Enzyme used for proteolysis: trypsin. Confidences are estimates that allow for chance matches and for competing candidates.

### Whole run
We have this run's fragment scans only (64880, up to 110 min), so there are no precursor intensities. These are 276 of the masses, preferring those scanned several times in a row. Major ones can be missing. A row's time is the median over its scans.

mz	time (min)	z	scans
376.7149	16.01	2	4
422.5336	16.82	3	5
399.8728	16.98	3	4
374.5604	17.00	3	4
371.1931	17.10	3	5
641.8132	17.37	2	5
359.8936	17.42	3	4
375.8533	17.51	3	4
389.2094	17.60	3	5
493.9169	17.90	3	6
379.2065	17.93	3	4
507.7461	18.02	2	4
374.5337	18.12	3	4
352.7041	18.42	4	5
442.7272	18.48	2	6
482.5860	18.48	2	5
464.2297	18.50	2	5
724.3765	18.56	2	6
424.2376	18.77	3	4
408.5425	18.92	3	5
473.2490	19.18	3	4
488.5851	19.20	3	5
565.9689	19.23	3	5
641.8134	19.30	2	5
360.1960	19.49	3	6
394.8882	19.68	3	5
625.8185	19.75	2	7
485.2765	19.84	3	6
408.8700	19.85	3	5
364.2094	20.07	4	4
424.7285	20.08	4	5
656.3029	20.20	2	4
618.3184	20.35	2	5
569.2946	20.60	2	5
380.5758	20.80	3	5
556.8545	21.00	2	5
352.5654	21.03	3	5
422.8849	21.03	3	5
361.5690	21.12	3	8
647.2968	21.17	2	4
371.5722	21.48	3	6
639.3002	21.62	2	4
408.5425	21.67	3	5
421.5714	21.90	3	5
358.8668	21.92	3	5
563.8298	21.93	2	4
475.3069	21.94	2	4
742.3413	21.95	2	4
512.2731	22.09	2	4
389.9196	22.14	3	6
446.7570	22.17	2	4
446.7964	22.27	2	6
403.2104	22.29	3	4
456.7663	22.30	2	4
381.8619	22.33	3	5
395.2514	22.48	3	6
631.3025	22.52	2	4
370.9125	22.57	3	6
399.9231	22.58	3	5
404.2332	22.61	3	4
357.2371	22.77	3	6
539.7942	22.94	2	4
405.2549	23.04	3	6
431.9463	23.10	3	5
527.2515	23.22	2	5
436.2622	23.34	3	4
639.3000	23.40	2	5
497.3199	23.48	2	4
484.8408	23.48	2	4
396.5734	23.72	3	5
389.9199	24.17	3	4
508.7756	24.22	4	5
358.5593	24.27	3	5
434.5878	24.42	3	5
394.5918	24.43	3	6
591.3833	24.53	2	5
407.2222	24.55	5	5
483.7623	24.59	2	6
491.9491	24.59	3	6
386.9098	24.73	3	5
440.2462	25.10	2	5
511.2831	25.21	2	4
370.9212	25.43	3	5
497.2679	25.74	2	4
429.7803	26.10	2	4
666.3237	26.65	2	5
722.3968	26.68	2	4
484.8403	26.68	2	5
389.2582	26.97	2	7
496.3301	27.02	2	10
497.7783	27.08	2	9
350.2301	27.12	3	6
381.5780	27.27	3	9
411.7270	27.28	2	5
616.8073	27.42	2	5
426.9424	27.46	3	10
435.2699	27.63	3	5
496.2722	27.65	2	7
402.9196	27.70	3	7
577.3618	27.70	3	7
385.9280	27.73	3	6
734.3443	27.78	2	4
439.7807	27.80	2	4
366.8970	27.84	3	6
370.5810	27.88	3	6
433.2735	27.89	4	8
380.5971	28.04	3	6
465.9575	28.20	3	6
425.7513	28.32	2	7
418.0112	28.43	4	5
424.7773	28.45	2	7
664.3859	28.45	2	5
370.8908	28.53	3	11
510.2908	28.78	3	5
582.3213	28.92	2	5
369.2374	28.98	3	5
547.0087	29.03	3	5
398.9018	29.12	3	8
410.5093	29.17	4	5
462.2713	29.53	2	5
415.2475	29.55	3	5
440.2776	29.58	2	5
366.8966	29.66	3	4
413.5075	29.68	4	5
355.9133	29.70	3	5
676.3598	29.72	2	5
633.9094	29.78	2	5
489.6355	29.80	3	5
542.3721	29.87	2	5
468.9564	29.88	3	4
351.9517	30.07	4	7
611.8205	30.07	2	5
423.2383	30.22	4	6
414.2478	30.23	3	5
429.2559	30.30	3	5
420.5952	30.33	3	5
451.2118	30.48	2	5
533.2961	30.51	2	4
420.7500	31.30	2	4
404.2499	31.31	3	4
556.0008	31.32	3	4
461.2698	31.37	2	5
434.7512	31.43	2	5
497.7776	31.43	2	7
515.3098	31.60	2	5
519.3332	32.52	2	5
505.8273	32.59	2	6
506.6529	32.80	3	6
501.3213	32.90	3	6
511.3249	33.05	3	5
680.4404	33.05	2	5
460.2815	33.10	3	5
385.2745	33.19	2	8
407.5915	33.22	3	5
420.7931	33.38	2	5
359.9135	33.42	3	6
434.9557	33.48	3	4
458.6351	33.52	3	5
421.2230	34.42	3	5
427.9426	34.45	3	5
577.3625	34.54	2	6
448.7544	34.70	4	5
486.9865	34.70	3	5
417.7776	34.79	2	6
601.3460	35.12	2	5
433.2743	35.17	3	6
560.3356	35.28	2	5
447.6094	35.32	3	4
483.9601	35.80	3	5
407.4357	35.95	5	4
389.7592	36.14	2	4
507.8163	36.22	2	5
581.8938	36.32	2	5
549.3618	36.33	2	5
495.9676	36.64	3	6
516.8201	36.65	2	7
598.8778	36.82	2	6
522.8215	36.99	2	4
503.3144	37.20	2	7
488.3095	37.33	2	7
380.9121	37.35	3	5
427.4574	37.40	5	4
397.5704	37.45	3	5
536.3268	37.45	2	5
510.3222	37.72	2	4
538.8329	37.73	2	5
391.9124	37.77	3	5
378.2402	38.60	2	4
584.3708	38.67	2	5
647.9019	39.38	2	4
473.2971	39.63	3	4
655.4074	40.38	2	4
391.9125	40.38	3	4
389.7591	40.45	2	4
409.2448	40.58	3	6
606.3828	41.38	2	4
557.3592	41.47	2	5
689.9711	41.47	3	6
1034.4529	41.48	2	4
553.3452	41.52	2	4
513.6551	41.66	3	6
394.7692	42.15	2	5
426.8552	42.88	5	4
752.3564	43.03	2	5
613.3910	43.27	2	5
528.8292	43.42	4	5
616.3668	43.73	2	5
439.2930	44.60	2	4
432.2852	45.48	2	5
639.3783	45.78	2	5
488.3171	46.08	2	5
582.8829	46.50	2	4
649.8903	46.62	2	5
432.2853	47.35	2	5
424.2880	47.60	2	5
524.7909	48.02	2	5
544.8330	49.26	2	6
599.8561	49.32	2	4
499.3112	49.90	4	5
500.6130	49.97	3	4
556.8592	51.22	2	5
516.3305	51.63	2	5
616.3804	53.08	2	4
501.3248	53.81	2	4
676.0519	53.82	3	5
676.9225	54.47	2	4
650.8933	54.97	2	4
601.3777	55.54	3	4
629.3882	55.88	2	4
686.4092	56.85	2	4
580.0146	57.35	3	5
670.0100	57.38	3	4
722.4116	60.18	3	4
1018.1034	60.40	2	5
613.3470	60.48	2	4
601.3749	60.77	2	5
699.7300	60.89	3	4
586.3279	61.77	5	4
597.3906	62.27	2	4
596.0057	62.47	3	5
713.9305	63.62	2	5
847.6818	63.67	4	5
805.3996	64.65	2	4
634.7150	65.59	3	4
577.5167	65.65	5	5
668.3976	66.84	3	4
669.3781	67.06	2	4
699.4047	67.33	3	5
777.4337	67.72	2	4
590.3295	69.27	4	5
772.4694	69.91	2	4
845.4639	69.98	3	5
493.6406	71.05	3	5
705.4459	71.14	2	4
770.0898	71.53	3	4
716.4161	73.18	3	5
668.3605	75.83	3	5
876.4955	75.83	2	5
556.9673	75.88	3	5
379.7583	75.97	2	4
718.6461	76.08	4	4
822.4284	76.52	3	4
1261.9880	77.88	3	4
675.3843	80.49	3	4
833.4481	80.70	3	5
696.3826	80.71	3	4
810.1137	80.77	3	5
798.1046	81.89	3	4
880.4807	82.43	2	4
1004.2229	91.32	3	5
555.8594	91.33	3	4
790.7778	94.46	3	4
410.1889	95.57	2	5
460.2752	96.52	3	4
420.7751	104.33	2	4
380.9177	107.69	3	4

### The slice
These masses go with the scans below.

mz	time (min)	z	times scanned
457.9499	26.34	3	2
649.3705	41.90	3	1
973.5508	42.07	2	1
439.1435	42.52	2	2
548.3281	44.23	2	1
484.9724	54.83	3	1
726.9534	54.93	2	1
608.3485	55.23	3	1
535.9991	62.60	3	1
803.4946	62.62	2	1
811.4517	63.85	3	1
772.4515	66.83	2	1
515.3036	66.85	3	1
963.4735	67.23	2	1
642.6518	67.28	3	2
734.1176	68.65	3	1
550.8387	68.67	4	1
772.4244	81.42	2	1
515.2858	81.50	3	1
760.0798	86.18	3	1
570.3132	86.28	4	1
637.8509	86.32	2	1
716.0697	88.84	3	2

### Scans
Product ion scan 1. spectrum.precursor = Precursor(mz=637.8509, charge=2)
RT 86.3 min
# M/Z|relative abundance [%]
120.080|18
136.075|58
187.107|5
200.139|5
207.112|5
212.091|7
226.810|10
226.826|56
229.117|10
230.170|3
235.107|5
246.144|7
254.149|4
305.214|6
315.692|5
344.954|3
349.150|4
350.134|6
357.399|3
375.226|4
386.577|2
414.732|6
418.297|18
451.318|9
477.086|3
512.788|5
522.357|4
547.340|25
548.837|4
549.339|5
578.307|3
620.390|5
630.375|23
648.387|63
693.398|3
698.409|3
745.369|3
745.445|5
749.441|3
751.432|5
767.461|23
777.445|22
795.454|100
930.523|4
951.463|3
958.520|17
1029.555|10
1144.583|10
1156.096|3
Explained peaks: y2 246.144, b1 418.297, b2 547.340, b3 648.387, b4 795.454, b5 958.520, b6 1029.555, y2-NH3 229.117, b3-H2O 630.375, b4-H2O 777.445, a3 620.390, a4 767.461, a5 930.523, internal YA-CO 207.112, internal YA 235.107, internal YAN 349.150, imm F 120.080, imm Y 136.075, intact tag 305.214
Proposed sequence: [TMTpro]-LETFYANI, 99%

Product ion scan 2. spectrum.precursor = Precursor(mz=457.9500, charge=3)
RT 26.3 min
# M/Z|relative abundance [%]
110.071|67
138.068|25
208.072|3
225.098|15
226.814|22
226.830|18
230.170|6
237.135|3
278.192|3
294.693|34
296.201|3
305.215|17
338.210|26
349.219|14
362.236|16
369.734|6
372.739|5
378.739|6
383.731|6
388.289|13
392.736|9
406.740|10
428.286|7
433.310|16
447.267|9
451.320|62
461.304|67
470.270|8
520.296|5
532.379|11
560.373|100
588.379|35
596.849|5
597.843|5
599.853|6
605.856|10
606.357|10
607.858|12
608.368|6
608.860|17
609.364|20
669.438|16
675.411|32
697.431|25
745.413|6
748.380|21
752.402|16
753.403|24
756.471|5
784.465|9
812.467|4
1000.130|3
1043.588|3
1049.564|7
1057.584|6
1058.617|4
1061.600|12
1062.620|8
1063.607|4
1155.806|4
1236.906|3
Explained peaks: y1 451.320, y2 588.379, y2 2+ 294.693, y3 675.411, y3 2+ 338.210, y4 812.467, y4 2+ 406.740, b1 362.236, b2 461.304, b3 560.373, b4 697.431, b4 2+ 349.219, b5 784.465, b5 2+ 392.736, y5-H2O 2+ 447.267, b5-H2O 2+ 383.731, a2 433.310, a3 532.379, a4 669.438, a5 756.471, internal HS 225.098, internal VH 237.135, imm H 110.071, intact tag 305.215
Proposed sequence: [TMTpro]-GVVHSHK[TMTpro], 99%

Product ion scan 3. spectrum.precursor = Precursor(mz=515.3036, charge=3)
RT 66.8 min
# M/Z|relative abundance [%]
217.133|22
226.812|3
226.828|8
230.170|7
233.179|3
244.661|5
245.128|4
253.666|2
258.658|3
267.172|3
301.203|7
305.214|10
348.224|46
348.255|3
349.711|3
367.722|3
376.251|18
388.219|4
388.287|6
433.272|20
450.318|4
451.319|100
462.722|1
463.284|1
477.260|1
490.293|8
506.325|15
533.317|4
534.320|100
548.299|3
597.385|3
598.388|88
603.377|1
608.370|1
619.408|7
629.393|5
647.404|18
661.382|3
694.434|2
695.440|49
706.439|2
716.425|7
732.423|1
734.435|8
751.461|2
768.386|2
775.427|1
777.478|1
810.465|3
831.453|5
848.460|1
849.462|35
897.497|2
Explained peaks: y1 451.319, y2 598.388, y3 695.440, y3 2+ 348.224, y4 810.465, y5 897.497, b1 376.251, b2 433.272, b3 534.320, b4 647.404, b5 734.435, b6 849.462, b4-H2O 629.393, b5-H2O 716.425, b6-H2O 831.453, a1 348.255, a3 506.325, a4 619.408, a5 706.439, internal PF-CO 217.133, internal PF 245.128, intact tag 305.214
Proposed sequence: [TMTpro]-AGTISDPFK[TMTpro], 99%

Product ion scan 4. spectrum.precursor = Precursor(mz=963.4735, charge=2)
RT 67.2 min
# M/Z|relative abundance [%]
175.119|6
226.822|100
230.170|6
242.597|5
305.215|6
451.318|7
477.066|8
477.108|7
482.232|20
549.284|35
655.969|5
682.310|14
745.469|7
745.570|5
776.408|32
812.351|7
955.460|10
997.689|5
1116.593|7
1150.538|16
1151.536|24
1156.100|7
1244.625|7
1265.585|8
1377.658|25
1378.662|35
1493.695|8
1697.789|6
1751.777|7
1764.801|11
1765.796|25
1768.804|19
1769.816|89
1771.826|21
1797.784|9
Explained peaks: y1 175.119, y4 482.232, y6 682.310, y10 1150.538, y12 1377.658, b2 549.284, b4 776.408, b8 1244.625, intact tag 305.215, y12 isotope 1378.662
Proposed sequence: [TMTpro]-EDLNPIEEAEGYSR, 90%

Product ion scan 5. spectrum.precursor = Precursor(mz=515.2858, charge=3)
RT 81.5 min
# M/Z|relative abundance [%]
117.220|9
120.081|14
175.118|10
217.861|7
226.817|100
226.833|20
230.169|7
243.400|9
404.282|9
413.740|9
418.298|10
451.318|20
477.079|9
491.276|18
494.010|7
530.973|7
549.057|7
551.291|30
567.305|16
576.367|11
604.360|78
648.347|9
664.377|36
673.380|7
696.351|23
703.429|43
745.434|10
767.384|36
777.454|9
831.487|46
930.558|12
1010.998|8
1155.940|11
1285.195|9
Explained peaks: y1 175.118, y4 551.291, y5 664.377, y6 777.454, b2 567.305, b3 696.351, b4 767.384, imm F 120.081
Proposed sequence: [TMTpro]-FDEAIINYVR, 99%

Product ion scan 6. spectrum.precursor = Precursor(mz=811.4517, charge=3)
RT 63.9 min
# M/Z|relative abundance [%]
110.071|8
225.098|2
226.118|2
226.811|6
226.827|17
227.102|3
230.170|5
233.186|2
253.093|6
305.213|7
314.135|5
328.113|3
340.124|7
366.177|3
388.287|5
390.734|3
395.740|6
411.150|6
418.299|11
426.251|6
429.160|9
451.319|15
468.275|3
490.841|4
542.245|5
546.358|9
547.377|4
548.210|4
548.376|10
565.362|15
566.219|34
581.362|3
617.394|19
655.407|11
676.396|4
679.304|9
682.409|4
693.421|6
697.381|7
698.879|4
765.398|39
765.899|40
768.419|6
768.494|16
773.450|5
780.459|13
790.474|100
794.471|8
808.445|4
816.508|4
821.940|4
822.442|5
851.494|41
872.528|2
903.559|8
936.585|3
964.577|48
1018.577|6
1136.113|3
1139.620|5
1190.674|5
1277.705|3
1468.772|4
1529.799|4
Explained peaks: y1 451.319, y2 565.362, y3 693.421, y4 790.474, y4 2+ 395.740, y5 903.559, y6 1018.577, y10 1468.772, b1 418.299, b2 546.358, b3 617.394, b4 780.459, b5 851.494, b6 964.577, b8 1190.674, b9 1277.705, b11 1529.799, b11 2+ 765.398, b12 2+ 821.940, y3-NH3 676.396, y4-NH3 773.450, b10-H2O 2+ 698.879, a6 936.585, internal SH 225.098, internal PQ 226.118, internal PE 227.102, internal HD 253.093, internal PES 314.135, internal SHD 340.124, internal HDI 366.177, internal PESHD 566.219, internal PESHDI 679.304, imm H 110.071, intact tag 305.213, b11 2+ isotope 765.899, b12 2+ isotope 822.442
Proposed sequence: [TMTpro]-LQAYALPESHDIPQNK[TMTpro], 99%

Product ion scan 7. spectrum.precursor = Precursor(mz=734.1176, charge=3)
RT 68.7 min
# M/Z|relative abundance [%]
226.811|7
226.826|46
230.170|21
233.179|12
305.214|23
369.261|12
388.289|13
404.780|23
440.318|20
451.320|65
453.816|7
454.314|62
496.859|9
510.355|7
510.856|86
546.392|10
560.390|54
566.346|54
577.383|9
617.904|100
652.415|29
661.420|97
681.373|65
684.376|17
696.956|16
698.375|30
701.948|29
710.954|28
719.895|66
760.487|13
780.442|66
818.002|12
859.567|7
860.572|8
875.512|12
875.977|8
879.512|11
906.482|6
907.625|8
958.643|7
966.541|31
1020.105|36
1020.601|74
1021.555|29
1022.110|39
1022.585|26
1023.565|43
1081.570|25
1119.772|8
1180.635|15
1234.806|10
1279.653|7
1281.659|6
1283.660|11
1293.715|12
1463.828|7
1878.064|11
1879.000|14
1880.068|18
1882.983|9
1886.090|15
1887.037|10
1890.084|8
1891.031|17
Explained peaks: y1 451.320, y2 566.346, y3 681.373, y4 780.442, y5 879.512, y6 966.541, y7 1081.570, y8 1180.635, y9 1293.715, y11 1463.828, b1 2+ 369.261, b2 2+ 404.780, b3 907.625, b3 2+ 454.314, b4 2+ 510.856, b5 1119.772, b5 2+ 560.390, b6 1234.806, b6 2+ 617.904, b7 2+ 661.420, b8 2+ 710.954, b9 2+ 760.487, b10 2+ 818.002, b11 2+ 875.512, b7-H2O 2+ 652.415, b8-H2O 2+ 701.948, intact tag 305.214
Proposed sequence: [TMTpro]-K[TMTpro]AVLVDSVVDDK[TMTpro], 99%

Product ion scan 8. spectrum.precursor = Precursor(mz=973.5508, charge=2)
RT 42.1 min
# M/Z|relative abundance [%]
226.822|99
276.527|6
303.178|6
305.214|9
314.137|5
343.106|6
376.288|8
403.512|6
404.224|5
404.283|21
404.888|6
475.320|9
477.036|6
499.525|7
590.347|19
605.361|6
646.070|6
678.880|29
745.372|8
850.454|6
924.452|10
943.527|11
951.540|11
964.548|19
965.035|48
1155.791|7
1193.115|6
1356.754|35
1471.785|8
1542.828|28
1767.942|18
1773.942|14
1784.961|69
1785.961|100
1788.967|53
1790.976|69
Explained peaks: y2 303.178, y3 404.224, y7 924.452, y8 1356.754, y8 2+ 678.880, y9 1471.785, y10 1542.828, b1 404.283, b2 475.320, b3 590.347, a1 376.288, parent-H2O 2+ 964.548, parent-NH3 2+ 965.035, intact tag 305.214
Proposed sequence: [TMTpro]-VADK[TMTpro]YTQQTQR, 99%

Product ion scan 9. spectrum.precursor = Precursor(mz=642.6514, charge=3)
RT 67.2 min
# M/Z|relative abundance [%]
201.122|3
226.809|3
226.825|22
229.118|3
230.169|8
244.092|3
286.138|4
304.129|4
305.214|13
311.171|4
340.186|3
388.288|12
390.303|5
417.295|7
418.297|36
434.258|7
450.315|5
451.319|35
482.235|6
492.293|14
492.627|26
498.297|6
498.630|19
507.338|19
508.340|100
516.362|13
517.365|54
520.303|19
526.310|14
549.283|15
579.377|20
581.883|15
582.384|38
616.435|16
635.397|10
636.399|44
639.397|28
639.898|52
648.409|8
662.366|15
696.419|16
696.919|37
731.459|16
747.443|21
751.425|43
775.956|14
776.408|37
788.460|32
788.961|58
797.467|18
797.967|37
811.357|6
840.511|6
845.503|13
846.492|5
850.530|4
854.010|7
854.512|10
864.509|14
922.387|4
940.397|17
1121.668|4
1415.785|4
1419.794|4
Same neutral mass as scan 4, at another charge and at about the same time. The peaks in common include scan 4's b2, b4 and y4.
Explained peaks: y4 482.235, y7 811.357, y8 940.397, b1 434.258, b2 549.283, b3 662.366, b4 776.408, y8-H2O 922.387, intact tag 305.214
Proposed sequence: [TMTpro]-EDLNPIEEAEGYSR, 90%
Another precursor seems to contribute: [TMTpro]-IVVDK[TMTpro]DNTTIIDGAGK[TMTpro] [z=4] - y1 451.319, y2 508.340, b2 517.365, y3 579.377, b3 616.435, y4 636.399, b4 731.459, y5 751.425, y6 864.509

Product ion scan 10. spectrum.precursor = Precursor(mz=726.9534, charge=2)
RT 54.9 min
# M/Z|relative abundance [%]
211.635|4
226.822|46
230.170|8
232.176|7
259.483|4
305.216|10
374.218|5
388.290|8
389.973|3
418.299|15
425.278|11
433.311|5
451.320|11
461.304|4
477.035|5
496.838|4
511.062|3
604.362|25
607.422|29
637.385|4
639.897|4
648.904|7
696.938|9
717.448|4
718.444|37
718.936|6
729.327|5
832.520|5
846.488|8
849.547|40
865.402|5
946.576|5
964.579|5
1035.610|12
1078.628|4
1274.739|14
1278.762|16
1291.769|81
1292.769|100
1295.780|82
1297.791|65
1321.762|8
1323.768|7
Explained peaks: y2 607.422, y4 849.547, y4 2+ 425.278, y5 964.579, y6 1035.610, b1 418.299, b3 604.362, b4 717.448, b5 846.488, b6 2+ 639.897, y4-NH3 832.520, parent-NH3 2+ 718.444, intact tag 305.216
Proposed sequence: [TMTpro]-LADLEK[TMTpro]R, 99%

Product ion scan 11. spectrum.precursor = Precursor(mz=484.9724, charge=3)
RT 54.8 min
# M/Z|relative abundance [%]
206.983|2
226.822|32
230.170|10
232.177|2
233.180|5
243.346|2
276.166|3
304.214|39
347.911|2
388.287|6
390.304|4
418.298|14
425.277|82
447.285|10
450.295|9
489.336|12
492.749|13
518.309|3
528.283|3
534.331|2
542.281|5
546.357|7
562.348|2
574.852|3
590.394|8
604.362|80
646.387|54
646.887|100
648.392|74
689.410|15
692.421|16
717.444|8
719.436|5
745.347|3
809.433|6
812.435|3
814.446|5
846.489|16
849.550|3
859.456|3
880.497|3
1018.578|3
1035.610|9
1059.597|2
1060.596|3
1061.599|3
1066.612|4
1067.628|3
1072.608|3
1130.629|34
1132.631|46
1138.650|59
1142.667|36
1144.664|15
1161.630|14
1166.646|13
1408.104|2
The same neutral mass as scan 10, at another charge and at about the same time. Shared peaks include that scan's b1, b3, b4, b5, y4, y4 2+ and y6.
Explained peaks: y2 2+ 304.214, y4 849.550, y4 2+ 425.277, y6 1035.610, y6 2+ 518.309, b1 418.298, b2 489.336, b3 604.362, b4 717.444, b5 846.489, y2-NH3 590.394, y3-NH3 719.436, y6-NH3 1018.578, a1 390.304
Proposed sequence: [TMTpro]-LADLEK[TMTpro]R, 90%

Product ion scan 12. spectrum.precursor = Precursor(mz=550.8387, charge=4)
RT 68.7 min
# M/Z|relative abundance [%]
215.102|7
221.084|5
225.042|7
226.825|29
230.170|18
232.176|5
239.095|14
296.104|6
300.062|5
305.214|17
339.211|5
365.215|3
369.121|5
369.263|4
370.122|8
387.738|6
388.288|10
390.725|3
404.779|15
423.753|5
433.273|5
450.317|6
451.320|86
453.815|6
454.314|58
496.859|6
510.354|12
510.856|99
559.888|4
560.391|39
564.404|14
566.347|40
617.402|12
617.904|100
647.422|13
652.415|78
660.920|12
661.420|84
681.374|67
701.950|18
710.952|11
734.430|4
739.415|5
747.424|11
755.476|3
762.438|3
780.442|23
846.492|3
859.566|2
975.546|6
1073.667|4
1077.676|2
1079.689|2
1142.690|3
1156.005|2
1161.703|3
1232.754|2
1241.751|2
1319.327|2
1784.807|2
The same neutral mass as scan 7, in a different charge state and at about the same time. Recurring here: scan 7's b5 2+, b6 2+, b7 2+, b8 2+, y1, y2, y3 and y4.
Explained peaks: y1 451.320, y2 566.347, y3 681.374, y4 780.442, y4 2+ 390.725, b1 2+ 369.263, b2 2+ 404.779, b3 2+ 454.314, b4 2+ 510.856, b5 2+ 560.391, b6 2+ 617.904, b7 2+ 661.420, b8 2+ 710.952, y4-H2O 762.438, b7-H2O 2+ 652.415, b8-H2O 2+ 701.950, internal VD 215.102, intact tag 305.214
Proposed sequence: [TMTpro]-K[TMTpro]AVLVDSVVDDK[TMTpro], 99%

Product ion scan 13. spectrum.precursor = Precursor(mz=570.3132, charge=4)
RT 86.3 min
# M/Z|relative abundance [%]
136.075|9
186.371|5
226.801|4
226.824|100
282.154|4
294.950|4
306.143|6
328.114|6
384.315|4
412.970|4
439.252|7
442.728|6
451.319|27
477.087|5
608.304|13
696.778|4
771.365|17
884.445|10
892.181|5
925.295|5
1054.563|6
Explained peaks: y1 451.319, y5 2+ 439.252, b3 608.304, b4 771.365, b5 884.445, b7 1054.563, internal AYA 306.143, internal PDD 328.114, imm Y 136.075
Proposed sequence: [TMTpro]-MGDYIVAYALPDDVK[TMTpro], 90%

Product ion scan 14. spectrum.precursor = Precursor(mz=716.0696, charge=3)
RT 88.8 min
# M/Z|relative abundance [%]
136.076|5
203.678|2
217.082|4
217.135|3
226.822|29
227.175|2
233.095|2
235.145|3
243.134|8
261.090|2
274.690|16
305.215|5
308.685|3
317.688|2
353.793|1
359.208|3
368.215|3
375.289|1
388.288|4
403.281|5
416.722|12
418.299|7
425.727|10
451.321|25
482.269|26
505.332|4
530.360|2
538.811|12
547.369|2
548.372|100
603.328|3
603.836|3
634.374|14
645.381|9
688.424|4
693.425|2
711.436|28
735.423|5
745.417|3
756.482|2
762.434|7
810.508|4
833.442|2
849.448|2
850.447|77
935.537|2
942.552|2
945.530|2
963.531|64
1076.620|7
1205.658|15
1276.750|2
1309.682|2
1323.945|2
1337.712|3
Explained peaks: y1 451.321, y2 548.372, y2 2+ 274.690, y3 711.436, y4 810.508, b1 418.299, b2 505.332, b3 634.374, b4 735.423, b5 850.447, b6 963.531, b7 1076.620, b8 1205.658, y2-H2O 530.360, y3-H2O 693.425, b6-H2O 945.530, a6 935.537, internal SE 217.082, internal LL 227.175, internal EM-CO 233.095, internal LE 243.134, internal EM 261.090, imm Y 136.076, intact tag 305.215
Proposed sequence: [TMTpro]-LSETDLLEMVYPK[TMTpro], 99%

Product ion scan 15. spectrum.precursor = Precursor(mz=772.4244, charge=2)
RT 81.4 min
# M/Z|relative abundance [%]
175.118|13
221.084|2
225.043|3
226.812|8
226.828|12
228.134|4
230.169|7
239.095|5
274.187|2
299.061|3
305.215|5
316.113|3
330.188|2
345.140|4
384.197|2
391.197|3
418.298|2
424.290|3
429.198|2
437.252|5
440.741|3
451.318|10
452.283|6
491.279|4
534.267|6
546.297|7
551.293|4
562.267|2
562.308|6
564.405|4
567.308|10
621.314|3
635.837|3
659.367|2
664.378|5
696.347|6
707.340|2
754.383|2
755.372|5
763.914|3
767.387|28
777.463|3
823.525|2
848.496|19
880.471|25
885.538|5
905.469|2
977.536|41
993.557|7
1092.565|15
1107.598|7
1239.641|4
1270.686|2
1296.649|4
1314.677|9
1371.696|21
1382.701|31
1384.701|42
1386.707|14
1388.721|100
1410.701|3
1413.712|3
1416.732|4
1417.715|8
Same neutral mass as scan 5, in a different charge state and at about the same time. Shared peaks include scan 5's b2, b3, b4, y1, y4, y5 and y6.
Explained peaks: y1 175.118, y2 274.187, y3 437.252, y4 551.293, y5 664.378, y6 777.463, y7 848.496, y8 977.536, y9 1092.565, b1 452.283, b2 567.308, b3 696.347, b4 767.387, b5 880.471, b6 993.557, b7 1107.598, y4-NH3 534.267, a1 424.290, parent-NH3 2+ 763.914, internal DEA 316.113, internal INY 391.197, internal DEAI 429.198, intact tag 305.215
Proposed sequence: [TMTpro]-FDEAIINYVR, 99%

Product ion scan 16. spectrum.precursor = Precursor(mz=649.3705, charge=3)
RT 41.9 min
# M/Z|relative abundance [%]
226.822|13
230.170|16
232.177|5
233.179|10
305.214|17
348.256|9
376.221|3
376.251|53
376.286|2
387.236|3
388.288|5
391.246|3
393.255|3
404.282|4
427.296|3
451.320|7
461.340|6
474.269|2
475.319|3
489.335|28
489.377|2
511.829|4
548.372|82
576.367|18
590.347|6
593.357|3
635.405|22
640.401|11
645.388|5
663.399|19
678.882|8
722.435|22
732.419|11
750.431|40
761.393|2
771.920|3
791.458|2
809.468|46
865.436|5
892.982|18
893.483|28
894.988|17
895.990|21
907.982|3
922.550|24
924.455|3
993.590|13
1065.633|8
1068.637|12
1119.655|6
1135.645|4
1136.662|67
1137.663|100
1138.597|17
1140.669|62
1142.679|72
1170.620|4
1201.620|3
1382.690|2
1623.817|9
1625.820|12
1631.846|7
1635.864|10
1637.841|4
The same neutral mass as scan 8, at another charge and at about the same time. Recurring here: that scan's b1, b2, b3, y7 and y8 2+.
Explained peaks: y6 761.393, y7 924.455, y8 2+ 678.882, y10 2+ 771.920, b1 404.282, b2 475.319, b3 590.347, b4 2+ 511.829, b5 2+ 593.357, a1 376.286, intact tag 305.214
Proposed sequence: [TMTpro]-VADK[TMTpro]YTQQTQR, 90%
Another precursor seems to contribute: [TMTpro]-AISSSPK[TMTpro] [z=2] - y1 451.320, b2 489.335, y2 548.372, b3 576.367, y3 635.405, b4 663.399, y4 722.435, b5 750.431, y5 809.468, y6 922.550

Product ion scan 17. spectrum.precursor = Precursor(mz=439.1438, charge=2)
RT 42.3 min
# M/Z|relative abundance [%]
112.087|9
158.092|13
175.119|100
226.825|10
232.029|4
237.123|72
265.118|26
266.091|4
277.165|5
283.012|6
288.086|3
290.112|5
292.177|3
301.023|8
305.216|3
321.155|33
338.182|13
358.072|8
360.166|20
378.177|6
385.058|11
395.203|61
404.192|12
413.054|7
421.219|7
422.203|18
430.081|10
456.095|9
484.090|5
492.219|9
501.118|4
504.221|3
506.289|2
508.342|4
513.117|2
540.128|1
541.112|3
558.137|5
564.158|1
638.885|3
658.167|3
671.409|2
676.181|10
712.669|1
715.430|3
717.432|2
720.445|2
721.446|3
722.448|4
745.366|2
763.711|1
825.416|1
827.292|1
Explained peaks: none made
Proposed sequence: none found

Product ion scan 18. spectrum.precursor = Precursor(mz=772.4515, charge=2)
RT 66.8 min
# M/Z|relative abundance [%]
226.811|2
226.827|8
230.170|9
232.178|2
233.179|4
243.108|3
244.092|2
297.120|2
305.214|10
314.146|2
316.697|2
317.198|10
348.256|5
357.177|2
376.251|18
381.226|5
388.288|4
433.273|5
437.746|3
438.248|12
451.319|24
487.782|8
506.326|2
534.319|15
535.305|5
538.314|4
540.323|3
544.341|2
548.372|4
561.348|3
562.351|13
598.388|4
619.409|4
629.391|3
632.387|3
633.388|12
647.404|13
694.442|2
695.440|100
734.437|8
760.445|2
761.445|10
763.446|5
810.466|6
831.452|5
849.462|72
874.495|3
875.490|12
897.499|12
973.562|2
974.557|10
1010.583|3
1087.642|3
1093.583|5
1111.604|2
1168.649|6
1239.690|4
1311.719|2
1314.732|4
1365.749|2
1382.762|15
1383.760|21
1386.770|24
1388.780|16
Same neutral mass as scan 3, in a different charge state and at about the same time. Recurring here: scan 3's b4, b5, b6, y1, y2, y3, y4 and y5.
Explained peaks: y1 451.319, y2 598.388, y3 695.440, y4 810.466, y5 897.499, y6 1010.583, y8 1168.649, b1 376.251, b2 433.273, b3 534.319, b4 647.404, b5 734.437, b6 849.462, b8 1093.583, b4-H2O 629.391, b6-H2O 831.452, a1 348.256, a3 506.326, a4 619.409, parent-H2O 2+ 763.446, intact tag 305.214
Proposed sequence: [TMTpro]-AGTISDPFK[TMTpro], 99%

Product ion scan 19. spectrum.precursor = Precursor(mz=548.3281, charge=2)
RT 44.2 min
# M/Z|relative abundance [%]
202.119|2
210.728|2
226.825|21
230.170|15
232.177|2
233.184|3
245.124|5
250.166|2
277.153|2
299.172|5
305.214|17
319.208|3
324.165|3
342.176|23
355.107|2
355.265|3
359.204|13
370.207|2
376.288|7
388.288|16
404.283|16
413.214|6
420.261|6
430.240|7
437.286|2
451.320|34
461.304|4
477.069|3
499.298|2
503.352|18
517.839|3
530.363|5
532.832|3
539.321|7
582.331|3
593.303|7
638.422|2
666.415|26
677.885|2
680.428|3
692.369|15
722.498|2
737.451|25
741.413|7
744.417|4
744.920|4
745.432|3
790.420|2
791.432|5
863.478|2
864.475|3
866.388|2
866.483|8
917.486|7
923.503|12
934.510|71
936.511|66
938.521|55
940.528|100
Explained peaks: y3 359.204, y4 430.240, y5 593.303, y6 692.369, b1 404.283, b2 503.352, b3 666.415, b4 737.451, y2-NH3 245.124, y3-NH3 342.176, y4-NH3 413.214, a1 376.288, a3 638.422, parent-H2O 2+ 539.321, intact tag 305.214
Proposed sequence: [TMTpro]-VVYAPSR, 95%

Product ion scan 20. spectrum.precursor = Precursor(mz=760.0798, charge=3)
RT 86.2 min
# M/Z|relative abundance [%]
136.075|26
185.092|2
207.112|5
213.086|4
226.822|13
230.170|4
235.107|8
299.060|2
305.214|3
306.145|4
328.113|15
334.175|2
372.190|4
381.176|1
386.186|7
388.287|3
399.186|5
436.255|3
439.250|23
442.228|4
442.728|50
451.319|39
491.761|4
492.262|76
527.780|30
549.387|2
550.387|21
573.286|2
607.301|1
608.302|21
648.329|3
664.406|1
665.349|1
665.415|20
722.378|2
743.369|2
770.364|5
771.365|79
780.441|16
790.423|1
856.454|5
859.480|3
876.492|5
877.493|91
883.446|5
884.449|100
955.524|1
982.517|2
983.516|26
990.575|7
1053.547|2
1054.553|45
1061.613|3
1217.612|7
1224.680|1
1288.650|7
The same neutral mass as scan 13, at another charge and at about the same time. Recurring here: that scan's b3, b4, b5, b7, y1 and y5 2+.
Explained peaks: y1 451.319, y2 550.387, y3 665.415, y4 780.441, y5 877.493, y5 2+ 439.250, y6 990.575, y7 1061.613, y8 1224.680, b1 436.255, b3 608.302, b4 771.365, b5 884.449, b6 983.516, b7 1054.553, b8 1217.612, b9 1288.650, y5-H2O 859.480, a4 743.369, a5 856.454, a6 955.524, internal PD-CO 185.092, internal AY-CO 207.112, internal PD 213.086, internal AY 235.107, internal AYA 306.145, internal PDD 328.113, internal VAY 334.175, imm Y 136.075, intact tag 305.214
Proposed sequence: [TMTpro]-MGDYIVAYALPDDVK[TMTpro], 99%

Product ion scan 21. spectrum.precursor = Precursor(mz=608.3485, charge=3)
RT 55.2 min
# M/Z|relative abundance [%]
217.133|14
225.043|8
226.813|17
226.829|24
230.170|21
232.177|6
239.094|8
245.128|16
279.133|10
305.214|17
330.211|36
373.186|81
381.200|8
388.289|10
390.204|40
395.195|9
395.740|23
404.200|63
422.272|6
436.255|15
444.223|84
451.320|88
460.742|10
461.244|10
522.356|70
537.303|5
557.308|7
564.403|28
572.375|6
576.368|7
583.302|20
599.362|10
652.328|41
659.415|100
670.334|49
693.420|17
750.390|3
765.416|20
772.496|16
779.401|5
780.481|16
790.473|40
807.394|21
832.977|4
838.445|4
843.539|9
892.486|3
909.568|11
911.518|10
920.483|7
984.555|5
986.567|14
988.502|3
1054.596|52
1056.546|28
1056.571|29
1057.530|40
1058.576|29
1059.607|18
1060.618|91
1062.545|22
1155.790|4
Explained peaks: y1 451.320, y4 693.420, y5 790.473, y5 2+ 395.740, b2 583.302, b3 670.334, b4 807.394, b4 2+ 404.200, b5 920.483, b5 2+ 460.742, b3-H2O 652.328, b4-H2O 2+ 395.195, a4 779.401, a5 892.486, intact tag 305.214, b5 2+ isotope 461.244
Proposed sequence: [TMTpro]-YDSHLLPGGQK[TMTpro], 99%

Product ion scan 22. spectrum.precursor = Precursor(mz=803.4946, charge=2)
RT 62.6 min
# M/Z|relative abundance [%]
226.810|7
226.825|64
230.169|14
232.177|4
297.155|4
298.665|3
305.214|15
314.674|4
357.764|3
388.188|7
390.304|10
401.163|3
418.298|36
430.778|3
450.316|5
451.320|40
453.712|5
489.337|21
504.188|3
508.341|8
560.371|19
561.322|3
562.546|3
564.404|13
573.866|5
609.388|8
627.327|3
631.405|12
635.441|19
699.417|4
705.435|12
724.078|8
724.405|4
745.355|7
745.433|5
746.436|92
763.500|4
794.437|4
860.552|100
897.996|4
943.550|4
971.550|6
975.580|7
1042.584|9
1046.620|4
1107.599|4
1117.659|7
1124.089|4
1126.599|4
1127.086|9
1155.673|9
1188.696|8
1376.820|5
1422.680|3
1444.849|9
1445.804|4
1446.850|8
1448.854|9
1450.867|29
Explained peaks: y1 451.320, y2 564.404, y3 635.441, y4 763.500, y5 860.552, y5 2+ 430.778, y6 975.580, y7 1046.620, y8 1117.659, y9 1188.696, b1 418.298, b2 489.337, b3 560.371, b4 631.405, b5 746.436, b7 971.550, b8 1042.584, b9 1155.673, a1 390.304, a7 943.550, internal PQA 297.155, intact tag 305.214
Proposed sequence: [TMTpro]-LAAADPQALK[TMTpro], 99%

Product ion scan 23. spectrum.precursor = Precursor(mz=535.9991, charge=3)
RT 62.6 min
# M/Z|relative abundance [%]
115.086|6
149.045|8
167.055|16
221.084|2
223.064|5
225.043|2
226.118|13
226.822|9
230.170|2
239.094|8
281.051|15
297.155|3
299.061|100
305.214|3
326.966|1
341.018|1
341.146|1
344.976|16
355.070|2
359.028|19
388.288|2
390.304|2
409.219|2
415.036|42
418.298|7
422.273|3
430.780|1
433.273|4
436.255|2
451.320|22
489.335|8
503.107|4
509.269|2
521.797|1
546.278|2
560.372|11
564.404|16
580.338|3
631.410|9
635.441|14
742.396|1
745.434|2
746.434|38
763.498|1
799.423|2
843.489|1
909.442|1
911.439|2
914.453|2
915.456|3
The same neutral mass as scan 22, in a different charge state and at about the same time. Recurring here: that scan's b3, b4, b5, y1, y2, y3, y4 and y5 2+.
Explained peaks: y1 451.320, y2 564.404, y3 635.441, y4 763.498, y5 2+ 430.780, b1 418.298, b2 489.335, b3 560.372, b4 631.410, b5 746.434, b6 843.489, a1 390.304, internal PQA 297.155, internal DPQ 341.146, intact tag 305.214
Proposed sequence: [TMTpro]-LAAADPQALK[TMTpro], 99%

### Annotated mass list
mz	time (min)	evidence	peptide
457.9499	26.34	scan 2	[TMTpro]-GVVHSHK[TMTpro]
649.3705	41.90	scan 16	[TMTpro]-VADK[TMTpro]YTQQTQR
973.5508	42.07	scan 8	[TMTpro]-VADK[TMTpro]YTQQTQR
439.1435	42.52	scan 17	unknown
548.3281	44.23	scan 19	[TMTpro]-VVYAPSR
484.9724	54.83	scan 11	[TMTpro]-LADLEK[TMTpro]R
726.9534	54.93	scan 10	[TMTpro]-LADLEK[TMTpro]R
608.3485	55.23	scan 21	[TMTpro]-YDSHLLPGGQK[TMTpro]
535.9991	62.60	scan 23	[TMTpro]-LAAADPQALK[TMTpro]
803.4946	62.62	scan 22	[TMTpro]-LAAADPQALK[TMTpro]
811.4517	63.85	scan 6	[TMTpro]-LQAYALPESHDIPQNK[TMTpro]
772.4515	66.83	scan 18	[TMTpro]-AGTISDPFK[TMTpro]
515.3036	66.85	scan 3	[TMTpro]-AGTISDPFK[TMTpro]
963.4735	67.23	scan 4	[TMTpro]-EDLNPIEEAEGYSR
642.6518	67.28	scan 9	[TMTpro]-EDLNPIEEAEGYSR
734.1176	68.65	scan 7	[TMTpro]-K[TMTpro]AVLVDSVVDDK[TMTpro]
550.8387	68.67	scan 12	[TMTpro]-K[TMTpro]AVLVDSVVDDK[TMTpro]
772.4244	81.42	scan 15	[TMTpro]-FDEAIINYVR
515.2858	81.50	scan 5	[TMTpro]-FDEAIINYVR
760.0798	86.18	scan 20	[TMTpro]-MGDYIVAYALPDDVK[TMTpro]
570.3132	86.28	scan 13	[TMTpro]-MGDYIVAYALPDDVK[TMTpro]
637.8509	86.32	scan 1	[TMTpro]-LETFYANI
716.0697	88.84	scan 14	[TMTpro]-LSETDLLEMVYPK[TMTpro]